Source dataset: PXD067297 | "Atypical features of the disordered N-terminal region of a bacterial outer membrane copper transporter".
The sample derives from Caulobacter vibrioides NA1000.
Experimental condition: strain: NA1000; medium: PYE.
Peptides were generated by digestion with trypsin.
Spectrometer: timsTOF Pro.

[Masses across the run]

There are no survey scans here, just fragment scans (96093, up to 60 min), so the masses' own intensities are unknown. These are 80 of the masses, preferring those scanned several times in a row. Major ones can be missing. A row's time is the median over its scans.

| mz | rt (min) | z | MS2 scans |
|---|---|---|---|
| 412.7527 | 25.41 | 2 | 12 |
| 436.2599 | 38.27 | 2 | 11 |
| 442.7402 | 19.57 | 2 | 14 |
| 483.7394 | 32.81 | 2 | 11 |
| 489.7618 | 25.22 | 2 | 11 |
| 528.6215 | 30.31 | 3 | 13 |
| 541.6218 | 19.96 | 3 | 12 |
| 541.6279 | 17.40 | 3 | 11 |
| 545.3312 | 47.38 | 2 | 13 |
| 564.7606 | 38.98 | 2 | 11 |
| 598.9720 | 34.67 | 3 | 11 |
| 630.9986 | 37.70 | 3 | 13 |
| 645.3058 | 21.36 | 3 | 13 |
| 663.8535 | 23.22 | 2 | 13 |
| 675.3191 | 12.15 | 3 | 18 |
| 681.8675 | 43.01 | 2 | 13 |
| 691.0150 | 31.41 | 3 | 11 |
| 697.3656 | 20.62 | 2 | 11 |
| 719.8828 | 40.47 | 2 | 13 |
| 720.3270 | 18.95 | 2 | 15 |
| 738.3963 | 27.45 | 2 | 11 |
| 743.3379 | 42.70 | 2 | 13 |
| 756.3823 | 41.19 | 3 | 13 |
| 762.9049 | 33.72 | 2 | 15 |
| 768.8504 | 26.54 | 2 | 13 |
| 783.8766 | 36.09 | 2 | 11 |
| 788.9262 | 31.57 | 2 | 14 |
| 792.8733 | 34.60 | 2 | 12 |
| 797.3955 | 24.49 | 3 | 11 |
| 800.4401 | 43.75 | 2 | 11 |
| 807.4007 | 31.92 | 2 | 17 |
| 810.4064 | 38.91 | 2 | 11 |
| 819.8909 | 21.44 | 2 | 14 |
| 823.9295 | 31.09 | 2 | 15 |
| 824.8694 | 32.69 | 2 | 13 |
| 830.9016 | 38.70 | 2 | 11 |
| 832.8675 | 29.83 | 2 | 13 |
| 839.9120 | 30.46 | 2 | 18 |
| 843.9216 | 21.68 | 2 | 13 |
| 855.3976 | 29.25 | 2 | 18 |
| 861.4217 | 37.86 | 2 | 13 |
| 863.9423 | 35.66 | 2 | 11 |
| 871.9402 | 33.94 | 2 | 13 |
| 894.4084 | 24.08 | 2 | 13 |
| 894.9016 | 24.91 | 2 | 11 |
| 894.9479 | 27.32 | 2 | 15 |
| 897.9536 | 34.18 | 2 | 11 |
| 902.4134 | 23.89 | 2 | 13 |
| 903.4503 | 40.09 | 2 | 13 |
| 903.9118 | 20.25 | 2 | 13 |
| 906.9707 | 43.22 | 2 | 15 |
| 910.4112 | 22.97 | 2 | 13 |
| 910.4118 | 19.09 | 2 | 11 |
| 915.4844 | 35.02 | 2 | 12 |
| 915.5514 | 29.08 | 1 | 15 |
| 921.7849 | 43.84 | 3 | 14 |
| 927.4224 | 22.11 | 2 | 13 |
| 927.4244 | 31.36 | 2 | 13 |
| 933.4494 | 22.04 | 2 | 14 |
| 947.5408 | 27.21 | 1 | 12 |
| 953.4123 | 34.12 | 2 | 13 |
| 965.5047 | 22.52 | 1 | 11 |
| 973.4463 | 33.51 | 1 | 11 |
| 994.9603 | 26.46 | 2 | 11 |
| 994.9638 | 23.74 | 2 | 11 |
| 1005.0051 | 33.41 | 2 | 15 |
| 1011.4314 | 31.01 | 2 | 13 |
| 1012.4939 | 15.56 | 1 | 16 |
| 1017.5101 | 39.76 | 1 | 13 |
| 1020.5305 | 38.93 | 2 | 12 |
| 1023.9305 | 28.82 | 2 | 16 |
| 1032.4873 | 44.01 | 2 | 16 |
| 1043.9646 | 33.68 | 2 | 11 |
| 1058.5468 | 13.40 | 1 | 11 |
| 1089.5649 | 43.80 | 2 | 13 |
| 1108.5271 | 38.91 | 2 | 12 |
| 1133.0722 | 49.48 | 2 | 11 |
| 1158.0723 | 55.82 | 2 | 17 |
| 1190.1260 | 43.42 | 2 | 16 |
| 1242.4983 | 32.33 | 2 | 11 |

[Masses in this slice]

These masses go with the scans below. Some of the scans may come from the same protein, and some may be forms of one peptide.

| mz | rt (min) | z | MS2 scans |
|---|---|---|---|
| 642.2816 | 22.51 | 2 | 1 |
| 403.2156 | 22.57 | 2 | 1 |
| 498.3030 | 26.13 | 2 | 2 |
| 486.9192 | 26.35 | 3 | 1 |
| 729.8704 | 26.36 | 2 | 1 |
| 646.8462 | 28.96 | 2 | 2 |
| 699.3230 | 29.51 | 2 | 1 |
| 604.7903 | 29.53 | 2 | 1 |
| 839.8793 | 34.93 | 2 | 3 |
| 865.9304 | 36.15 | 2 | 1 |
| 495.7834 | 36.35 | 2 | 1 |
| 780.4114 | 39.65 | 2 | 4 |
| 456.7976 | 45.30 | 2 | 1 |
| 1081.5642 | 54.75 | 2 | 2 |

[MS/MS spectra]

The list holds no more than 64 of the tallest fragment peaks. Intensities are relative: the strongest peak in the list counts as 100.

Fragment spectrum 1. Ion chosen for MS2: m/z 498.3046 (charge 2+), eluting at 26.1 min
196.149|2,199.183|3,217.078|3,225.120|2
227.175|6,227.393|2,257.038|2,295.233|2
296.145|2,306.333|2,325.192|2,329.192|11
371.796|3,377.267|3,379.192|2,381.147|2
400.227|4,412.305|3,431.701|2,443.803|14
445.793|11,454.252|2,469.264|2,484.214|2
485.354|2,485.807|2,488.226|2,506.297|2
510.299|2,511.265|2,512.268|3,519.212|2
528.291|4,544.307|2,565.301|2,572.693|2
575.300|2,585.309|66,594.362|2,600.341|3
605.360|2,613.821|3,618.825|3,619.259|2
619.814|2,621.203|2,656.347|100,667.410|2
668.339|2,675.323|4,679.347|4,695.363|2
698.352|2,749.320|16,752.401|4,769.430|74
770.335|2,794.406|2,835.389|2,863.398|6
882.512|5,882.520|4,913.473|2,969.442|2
Top candidate: LLIAGQAPGR - 75%; alternatively ILIAGQAPGR - 25%
Leucine and isoleucine cannot be told apart here.
Source protein: Uracil DNA glycosylase superfamily protein (CCNA_02166, A0A0H3C961)
Annotation, taking the likeliest candidate: y3 = 329.192, y4 = 400.227, y5 = 528.291, y6 = 585.309, y7 = 656.347, y8 = 769.430, y9 = 882.512, b2 = 227.175, b7 = 667.410, y5-NH3 = 511.265, y8-NH3 = 752.401, a2 = 199.183

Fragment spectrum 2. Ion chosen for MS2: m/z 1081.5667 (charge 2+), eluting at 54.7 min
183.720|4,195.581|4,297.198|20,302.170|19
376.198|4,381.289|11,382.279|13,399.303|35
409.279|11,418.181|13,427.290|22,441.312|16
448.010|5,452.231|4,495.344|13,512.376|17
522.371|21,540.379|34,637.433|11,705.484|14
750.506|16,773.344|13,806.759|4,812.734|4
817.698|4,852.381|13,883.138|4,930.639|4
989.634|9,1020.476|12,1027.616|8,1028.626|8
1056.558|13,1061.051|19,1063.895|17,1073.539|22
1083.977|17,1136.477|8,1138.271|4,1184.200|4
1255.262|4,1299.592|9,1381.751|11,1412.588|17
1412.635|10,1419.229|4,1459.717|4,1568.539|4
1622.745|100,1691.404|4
Top candidate: LLSLLPLGGYDPAAEAEYNR - 90%
Source protein: Tryptophan halogenase (CCNA_00828, A0A0H3C4P5)
Annotation: y3 = 452.231, y7 = 852.381, y9 = 1020.476, y13 = 1412.588, y15 = 1622.745, b4 = 427.290, b5 = 540.379, b6 = 637.433, b7 = 750.506, b10 = 1027.616, b14 = 1381.751, b4-H2O = 409.279, b5-H2O = 522.371, a5 = 512.376, b10 M+1 = 1028.626

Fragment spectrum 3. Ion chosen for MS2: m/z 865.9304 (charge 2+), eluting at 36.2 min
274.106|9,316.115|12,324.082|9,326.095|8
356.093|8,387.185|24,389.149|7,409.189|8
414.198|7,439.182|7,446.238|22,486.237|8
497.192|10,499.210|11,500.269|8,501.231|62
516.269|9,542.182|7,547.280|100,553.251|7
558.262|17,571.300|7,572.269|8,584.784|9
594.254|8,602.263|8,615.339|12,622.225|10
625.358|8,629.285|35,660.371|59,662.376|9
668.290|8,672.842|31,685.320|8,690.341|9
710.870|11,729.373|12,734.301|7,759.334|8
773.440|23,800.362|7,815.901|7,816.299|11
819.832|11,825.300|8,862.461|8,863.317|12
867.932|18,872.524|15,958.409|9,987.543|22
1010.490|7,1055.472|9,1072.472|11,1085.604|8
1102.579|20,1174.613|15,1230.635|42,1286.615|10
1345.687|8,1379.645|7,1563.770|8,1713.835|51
Top candidate: SGEINGADDVLITEAAR - 99%
Source protein: Ferritin-like domain protein (CCNA_01806, A0A0H3CAC8)
Annotation: y4 = 446.238, y5 = 547.280, y6 = 660.371, y7 = 773.440, y8 = 872.524, y9 = 987.543, y10 = 1102.579, y12 = 1230.635, y13(2+) = 672.842, y14(2+) = 729.373, b3 = 274.106, b4 = 387.185, b5 = 501.231, b6 = 558.262, b7 = 629.285, b10 = 958.409, int. GEIN = 414.198

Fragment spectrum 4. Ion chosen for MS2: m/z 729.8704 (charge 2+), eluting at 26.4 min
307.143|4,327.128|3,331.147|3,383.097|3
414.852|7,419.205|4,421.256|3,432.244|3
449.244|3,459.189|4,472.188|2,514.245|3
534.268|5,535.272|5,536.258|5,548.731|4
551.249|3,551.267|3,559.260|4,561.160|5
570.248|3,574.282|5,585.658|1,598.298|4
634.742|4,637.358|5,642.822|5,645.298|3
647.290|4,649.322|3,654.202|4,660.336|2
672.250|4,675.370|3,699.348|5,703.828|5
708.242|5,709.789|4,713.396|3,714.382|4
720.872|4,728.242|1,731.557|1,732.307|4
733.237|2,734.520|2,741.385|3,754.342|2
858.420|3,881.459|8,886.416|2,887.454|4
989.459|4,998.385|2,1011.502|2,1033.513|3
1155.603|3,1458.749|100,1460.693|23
Top candidate: LPTHEAFIAATC(cam)K - 90%
Source protein: Tryptophan halogenase (CCNA_00828, A0A0H3C4P5)
Annotation: y2 = 307.143, y8 = 881.459, y10(2+) = 574.282, b4 = 449.244, b6 = 649.322, a4 = 421.256, precursor-H2O(2+) = 720.872

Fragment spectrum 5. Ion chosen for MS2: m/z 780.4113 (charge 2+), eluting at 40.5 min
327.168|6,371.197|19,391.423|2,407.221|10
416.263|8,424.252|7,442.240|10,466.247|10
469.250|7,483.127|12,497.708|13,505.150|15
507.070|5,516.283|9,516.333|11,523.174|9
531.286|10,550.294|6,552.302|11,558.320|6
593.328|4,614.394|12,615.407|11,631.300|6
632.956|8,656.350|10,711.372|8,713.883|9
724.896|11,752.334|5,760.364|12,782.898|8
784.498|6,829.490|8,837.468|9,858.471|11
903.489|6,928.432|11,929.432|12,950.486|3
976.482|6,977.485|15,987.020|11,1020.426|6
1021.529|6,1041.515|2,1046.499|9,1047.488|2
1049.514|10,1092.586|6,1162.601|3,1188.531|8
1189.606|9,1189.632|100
Top candidate: LADAPAYDEVVAAVR - 90%
Source protein: Tryptophan halogenase (CCNA_00828, A0A0H3C4P5)
Annotation: y4 = 416.263, y6 = 614.394, y8 = 858.471, y9 = 1021.529, y10 = 1092.586, y11 = 1189.632, b4 = 371.197

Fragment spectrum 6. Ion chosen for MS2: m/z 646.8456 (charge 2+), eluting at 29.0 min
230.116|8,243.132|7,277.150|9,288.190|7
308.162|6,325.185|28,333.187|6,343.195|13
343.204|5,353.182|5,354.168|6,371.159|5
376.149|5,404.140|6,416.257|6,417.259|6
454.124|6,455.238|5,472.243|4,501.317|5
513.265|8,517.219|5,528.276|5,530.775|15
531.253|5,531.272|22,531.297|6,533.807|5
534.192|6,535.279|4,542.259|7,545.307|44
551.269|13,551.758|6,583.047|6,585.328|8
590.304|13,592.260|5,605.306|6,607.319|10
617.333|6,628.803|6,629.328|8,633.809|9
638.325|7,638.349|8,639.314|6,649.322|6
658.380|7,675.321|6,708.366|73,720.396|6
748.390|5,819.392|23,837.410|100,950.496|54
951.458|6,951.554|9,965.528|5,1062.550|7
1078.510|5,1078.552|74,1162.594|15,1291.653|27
Top candidate: LTQIEYEQIR - 99%
Source protein: Tryptophan halogenase (CCNA_00828, A0A0H3C4P5)
Annotation: y3 = 416.257, y4 = 545.307, y5 = 708.366, y6 = 837.410, y7 = 950.496, y8 = 1078.552, y9(2+) = 590.304, b3 = 343.195, b5 = 585.328, b6 = 748.390, y4-NH3 = 528.276, y6-H2O = 819.392, y8-H2O(2+) = 530.775, y8-NH3(2+) = 531.272, y9-NH3 = 1162.594, b3-H2O = 325.185, a6 = 720.396, precursor-NH3(2+) = 638.325, int. TQ = 230.116, int. IE = 243.132, int. TQIE = 472.243

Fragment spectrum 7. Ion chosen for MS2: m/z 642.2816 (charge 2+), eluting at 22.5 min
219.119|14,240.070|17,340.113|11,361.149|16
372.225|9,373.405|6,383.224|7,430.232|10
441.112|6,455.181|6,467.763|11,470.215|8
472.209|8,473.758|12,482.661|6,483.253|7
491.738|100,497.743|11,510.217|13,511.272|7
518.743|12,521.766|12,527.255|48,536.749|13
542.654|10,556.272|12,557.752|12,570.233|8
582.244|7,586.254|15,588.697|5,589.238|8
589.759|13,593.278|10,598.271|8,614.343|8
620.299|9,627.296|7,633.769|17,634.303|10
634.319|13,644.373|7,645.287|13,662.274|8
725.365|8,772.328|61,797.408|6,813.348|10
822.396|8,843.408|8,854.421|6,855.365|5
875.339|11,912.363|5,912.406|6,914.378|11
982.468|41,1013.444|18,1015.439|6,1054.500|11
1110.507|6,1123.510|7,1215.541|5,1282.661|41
Top candidate: DDAPLWNHC(cam)R - 99%
Source protein: Tryptophan halogenase (CCNA_00828, A0A0H3C4P5)
Annotation: y3 = 472.209, y4 = 586.254, y5 = 772.328, y7 = 982.468, y7(2+) = 491.738, y8(2+) = 527.255, y3-NH3 = 455.181, y8-NH3(2+) = 518.743, precursor-NH3(2+) = 633.769

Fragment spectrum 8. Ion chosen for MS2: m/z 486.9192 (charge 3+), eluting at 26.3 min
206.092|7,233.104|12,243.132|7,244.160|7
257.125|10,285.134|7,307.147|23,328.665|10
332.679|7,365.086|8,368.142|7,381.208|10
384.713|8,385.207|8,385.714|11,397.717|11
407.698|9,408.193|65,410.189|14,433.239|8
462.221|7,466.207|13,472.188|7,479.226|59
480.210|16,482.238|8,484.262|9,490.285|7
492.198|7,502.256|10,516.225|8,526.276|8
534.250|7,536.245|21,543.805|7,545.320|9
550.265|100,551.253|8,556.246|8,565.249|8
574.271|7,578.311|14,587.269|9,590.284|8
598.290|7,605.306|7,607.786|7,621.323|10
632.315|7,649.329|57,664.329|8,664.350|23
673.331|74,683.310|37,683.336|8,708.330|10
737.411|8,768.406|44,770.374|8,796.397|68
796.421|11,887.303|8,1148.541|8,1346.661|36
Same neutral mass as scan 4, in a different charge state and at about the same time. Shared peaks include scan 4's b6, y2 and y10(2+).
Top candidate: LPTHEAFIAATC(cam)K - 99%
Source protein: Tryptophan halogenase (CCNA_00828, A0A0H3C4P5)
Annotation: y2 = 307.147, y3 = 408.193, y4 = 479.226, y5 = 550.265, y10(2+) = 574.271, y12(2+) = 673.331, b6 = 649.329, b7 = 796.397, b10(2+) = 526.276, y12-H2O(2+) = 664.329, a7 = 768.406, int. PTHEA = 536.245, int. PTHEAF = 683.310

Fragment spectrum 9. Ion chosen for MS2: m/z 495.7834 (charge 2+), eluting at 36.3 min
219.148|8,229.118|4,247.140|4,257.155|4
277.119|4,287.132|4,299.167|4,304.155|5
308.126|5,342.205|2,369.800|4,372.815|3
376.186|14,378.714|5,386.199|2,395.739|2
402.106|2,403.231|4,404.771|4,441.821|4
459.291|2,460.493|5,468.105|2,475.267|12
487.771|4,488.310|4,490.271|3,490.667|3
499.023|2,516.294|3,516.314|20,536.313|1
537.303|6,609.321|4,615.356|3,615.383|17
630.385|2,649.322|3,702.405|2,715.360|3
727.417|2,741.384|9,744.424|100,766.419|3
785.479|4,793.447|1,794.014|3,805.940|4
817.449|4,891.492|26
Top candidate: VFEVLVER - 99%
Source protein: PII-like signaling protein (CCNA_02810, A0A0H3CD59)
Annotation: y3 = 403.231, y4 = 516.314, y5 = 615.383, y6 = 744.424, y7 = 891.492, b2 = 247.140, b3 = 376.186, y2-NH3 = 287.132, y3-NH3 = 386.199, a2 = 219.148, int. EV = 229.118, int. FE = 277.119, int. EVL = 342.205

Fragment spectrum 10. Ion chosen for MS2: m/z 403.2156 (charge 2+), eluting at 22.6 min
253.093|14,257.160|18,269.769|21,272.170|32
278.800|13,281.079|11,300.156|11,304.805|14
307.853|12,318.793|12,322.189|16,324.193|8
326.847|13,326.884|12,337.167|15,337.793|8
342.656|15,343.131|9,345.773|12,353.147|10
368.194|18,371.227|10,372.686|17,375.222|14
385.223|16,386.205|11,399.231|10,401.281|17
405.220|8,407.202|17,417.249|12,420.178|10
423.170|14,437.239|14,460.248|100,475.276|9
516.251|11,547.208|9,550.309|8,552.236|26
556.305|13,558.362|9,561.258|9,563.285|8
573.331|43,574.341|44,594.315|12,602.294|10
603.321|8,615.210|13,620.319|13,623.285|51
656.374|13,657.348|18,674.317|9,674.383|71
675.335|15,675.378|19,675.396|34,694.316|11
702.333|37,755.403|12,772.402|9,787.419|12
Top candidate: MTLGEVR - 65%
Source protein: PII-like signaling protein (CCNA_02810, A0A0H3CD59), if the peptide is right
Annotation: y4 = 460.248, y5 = 573.331, y6 = 674.383, y2-NH3 = 257.160, y3-H2O = 385.223, y3-NH3 = 386.205, y5-NH3 = 556.305, y6-H2O = 656.374, y6-NH3 = 657.348, int. LGE = 300.156

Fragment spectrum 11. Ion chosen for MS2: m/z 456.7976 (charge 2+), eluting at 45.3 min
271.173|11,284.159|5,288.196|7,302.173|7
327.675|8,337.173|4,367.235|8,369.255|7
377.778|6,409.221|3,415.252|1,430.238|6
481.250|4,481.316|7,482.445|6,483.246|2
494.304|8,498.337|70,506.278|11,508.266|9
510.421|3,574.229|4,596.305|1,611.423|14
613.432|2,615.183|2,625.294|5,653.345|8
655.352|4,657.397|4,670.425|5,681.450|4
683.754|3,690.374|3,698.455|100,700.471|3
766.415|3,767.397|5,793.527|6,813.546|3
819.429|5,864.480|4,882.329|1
Top candidate: TLSIPLLR - 90%
Source protein: Ferritin-like domain protein (CCNA_01806, A0A0H3CAC8)
Annotation: y4 = 498.337, y5 = 611.423, y6 = 698.455, b3 = 302.173, b4 = 415.252, y2-NH3 = 271.173, y4-NH3 = 481.316, y7-H2O = 793.527, b3-H2O = 284.159, b5-H2O = 494.304

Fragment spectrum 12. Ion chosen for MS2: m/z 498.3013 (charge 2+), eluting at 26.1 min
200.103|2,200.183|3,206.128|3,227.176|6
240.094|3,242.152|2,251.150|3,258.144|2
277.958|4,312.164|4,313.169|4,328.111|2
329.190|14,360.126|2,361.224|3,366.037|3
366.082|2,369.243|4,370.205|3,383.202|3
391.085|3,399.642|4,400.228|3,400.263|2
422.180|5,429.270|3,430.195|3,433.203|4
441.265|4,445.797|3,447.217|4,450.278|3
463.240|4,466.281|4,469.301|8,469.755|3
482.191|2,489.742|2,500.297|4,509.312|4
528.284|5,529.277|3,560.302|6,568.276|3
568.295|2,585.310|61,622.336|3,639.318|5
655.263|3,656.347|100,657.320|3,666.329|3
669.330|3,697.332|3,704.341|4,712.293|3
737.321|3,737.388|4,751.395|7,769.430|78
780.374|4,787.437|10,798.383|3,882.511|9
Top candidate: LLIAGQAPGR - 75%; alternatively ILIAGQAPGR - 25%
Leucine and isoleucine cannot be told apart here.
Source protein: Uracil DNA glycosylase superfamily protein (CCNA_02166, A0A0H3C961)
Annotation, taking the likeliest candidate: y3 = 329.190, y4 = 400.228, y5 = 528.284, y6 = 585.310, y7 = 656.347, y8 = 769.430, y9 = 882.511, b2 = 227.176, y3-NH3 = 312.164, y4-NH3 = 383.202, y6-NH3 = 568.276, y7-NH3 = 639.318, int. QA = 200.103, int. IAGQ = 370.205

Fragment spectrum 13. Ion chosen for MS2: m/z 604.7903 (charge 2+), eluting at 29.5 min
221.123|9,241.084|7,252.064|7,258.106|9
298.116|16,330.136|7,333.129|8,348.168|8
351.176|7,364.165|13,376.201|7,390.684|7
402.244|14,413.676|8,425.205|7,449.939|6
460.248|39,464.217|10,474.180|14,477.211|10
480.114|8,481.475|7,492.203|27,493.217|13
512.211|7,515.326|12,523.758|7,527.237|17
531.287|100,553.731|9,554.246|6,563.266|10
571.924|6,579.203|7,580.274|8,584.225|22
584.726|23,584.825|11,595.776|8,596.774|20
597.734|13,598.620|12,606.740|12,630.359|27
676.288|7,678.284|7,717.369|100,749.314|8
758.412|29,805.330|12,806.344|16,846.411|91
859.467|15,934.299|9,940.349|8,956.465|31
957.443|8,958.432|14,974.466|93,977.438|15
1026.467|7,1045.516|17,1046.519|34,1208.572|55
Top candidate: YAQEWALDGR - 99%
Source protein: Uracil DNA glycosylase superfamily protein (CCNA_02166, A0A0H3C961)
Annotation: y4 = 460.248, y5 = 531.287, y6 = 717.369, y7 = 846.411, y8 = 974.466, y9 = 1045.516, b4 = 492.203, b5 = 678.284, b6 = 749.314, b8 = 977.438, y3-NH3 = 330.136, y8-H2O = 956.465, y8-NH3 = 957.443, precursor-H2O(2+) = 595.776, precursor = 1208.572, int. QE = 258.106

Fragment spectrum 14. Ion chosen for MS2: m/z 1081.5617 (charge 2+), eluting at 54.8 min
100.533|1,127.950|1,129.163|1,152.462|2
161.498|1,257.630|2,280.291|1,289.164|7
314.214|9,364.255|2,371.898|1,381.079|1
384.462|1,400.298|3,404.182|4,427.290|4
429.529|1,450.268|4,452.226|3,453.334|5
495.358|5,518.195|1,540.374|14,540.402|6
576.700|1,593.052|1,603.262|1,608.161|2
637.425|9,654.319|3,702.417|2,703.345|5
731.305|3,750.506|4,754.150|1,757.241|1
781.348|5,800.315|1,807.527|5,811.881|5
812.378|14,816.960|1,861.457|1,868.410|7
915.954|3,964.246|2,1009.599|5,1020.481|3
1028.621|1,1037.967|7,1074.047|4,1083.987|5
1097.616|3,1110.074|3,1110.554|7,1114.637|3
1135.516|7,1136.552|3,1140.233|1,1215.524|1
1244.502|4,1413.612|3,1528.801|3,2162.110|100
Same precursor as scan 2 and at about the same time. The peaks in common include that scan's b4, b5, b6, b7, y3 and y9.
Top candidate: LLSLLPLGGYDPAAEAEYNR - 99%
Source protein: Tryptophan halogenase (CCNA_00828, A0A0H3C4P5)
Annotation: y2 = 289.164, y3 = 452.226, y6 = 781.348, y9 = 1020.481, y10 = 1135.516, y15(2+) = 811.881, y16(2+) = 868.410, b4 = 427.290, b5 = 540.374, b6 = 637.425, b7 = 750.506, b8 = 807.527, y17-H2O(2+) = 915.954, b10-H2O = 1009.599, precursor = 2162.110

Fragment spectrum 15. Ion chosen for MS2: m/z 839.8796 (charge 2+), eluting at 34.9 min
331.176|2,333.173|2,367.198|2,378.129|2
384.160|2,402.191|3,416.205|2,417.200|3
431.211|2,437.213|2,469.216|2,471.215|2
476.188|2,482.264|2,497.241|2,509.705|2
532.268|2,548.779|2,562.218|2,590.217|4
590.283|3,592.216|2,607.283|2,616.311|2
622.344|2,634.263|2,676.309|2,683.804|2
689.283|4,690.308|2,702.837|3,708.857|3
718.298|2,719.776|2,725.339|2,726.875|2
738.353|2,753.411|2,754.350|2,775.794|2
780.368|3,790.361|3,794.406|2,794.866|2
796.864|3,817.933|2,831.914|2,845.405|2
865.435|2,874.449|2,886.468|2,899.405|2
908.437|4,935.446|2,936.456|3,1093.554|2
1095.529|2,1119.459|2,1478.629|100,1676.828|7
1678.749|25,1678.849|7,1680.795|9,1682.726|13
Top candidate: SLPDFDDVEAEDQAK - 75%
Source protein: Ferritin-like domain protein (CCNA_01806, A0A0H3CAC8), if the peptide is right
Annotation: y5 = 590.283, y7 = 790.361, y10 = 1119.459, y13 = 1478.629, precursor = 1678.749, int. DFD = 378.129, int. PDFDDV = 689.283

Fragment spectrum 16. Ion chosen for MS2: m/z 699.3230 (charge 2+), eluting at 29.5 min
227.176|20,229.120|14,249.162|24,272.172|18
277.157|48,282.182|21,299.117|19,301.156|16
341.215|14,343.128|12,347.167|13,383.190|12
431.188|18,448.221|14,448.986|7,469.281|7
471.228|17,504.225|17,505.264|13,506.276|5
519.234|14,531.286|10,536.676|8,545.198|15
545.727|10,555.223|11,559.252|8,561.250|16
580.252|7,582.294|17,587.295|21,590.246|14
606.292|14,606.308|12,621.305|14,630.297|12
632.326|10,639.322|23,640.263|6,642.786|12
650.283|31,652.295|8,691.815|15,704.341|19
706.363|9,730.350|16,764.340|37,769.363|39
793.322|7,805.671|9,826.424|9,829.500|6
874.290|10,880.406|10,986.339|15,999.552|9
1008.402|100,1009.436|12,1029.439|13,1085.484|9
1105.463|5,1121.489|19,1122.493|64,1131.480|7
Top candidate: IYIDENAMTGDR - 99%
Source protein: PII-like signaling protein (CCNA_02810, A0A0H3CD59)
Annotation: y3 = 347.167, y4 = 448.221, y6 = 650.283, y7 = 764.340, y9 = 1008.402, y10 = 1121.489, y10(2+) = 561.250, y11(2+) = 642.786, b2 = 277.157, b4 = 505.264, y4-NH3 = 431.188, b6-H2O = 730.350, a2 = 249.162

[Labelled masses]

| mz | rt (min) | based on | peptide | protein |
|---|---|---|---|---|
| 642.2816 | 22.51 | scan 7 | DDAPLWNHC(cam)R | Tryptophan halogenase (A0A0H3C4P5) |
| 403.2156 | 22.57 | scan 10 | MTLGEVR (uncertain) | PII-like signaling protein (A0A0H3CD59), if the peptide is right |
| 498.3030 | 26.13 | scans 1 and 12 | LLIAGQAPGR (I or L uncertain) | Uracil DNA glycosylase superfamily protein (A0A0H3C961) |
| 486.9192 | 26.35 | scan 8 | LPTHEAFIAATC(cam)K | Tryptophan halogenase (A0A0H3C4P5) |
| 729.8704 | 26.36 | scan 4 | LPTHEAFIAATC(cam)K | Tryptophan halogenase (A0A0H3C4P5) |
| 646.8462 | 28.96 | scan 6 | LTQIEYEQIR | Tryptophan halogenase (A0A0H3C4P5) |
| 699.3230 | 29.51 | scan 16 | IYIDENAMTGDR | PII-like signaling protein (A0A0H3CD59) |
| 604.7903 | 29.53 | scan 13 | YAQEWALDGR | Uracil DNA glycosylase superfamily protein (A0A0H3C961) |
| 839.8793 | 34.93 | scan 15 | SLPDFDDVEAEDQAK (uncertain) | Ferritin-like domain protein (A0A0H3CAC8), if the peptide is right |
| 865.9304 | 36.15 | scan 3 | SGEINGADDVLITEAAR | Ferritin-like domain protein (A0A0H3CAC8) |
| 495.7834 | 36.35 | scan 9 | VFEVLVER | PII-like signaling protein (A0A0H3CD59) |
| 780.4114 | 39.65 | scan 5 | LADAPAYDEVVAAVR | Tryptophan halogenase (A0A0H3C4P5) |
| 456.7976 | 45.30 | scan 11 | TLSIPLLR | Ferritin-like domain protein (A0A0H3CAC8) |
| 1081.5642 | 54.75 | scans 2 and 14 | LLSLLPLGGYDPAAEAEYNR | Tryptophan halogenase (A0A0H3C4P5) |

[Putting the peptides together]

- Scans 1, 12 and 13: 2 peptides of Uracil DNA glycosylase superfamily protein (CCNA_02166, A0A0H3C961). These scans cover residues 36-45 and 128-137 of its 194 residues.
- Scans 2, 4, 5, 6, 7, 8 and 14: 5 peptides of Tryptophan halogenase (CCNA_00828, A0A0H3C4P5). These scans cover residues 358-387, 400-409, 460-474 and 487-499 of its 504 residues.
- Scans 3 and 11: 2 peptides of Ferritin-like domain protein (CCNA_01806, A0A0H3CAC8). These scans cover residues 326-333 and 385-401 of its 485 residues. Scan 15 may belong here too.
- Scans 9 and 16: 2 peptides of PII-like signaling protein (CCNA_02810, A0A0H3CD59). These scans cover residues 11-22 and 24-31 of its 113 residues. Scan 10 may belong here too.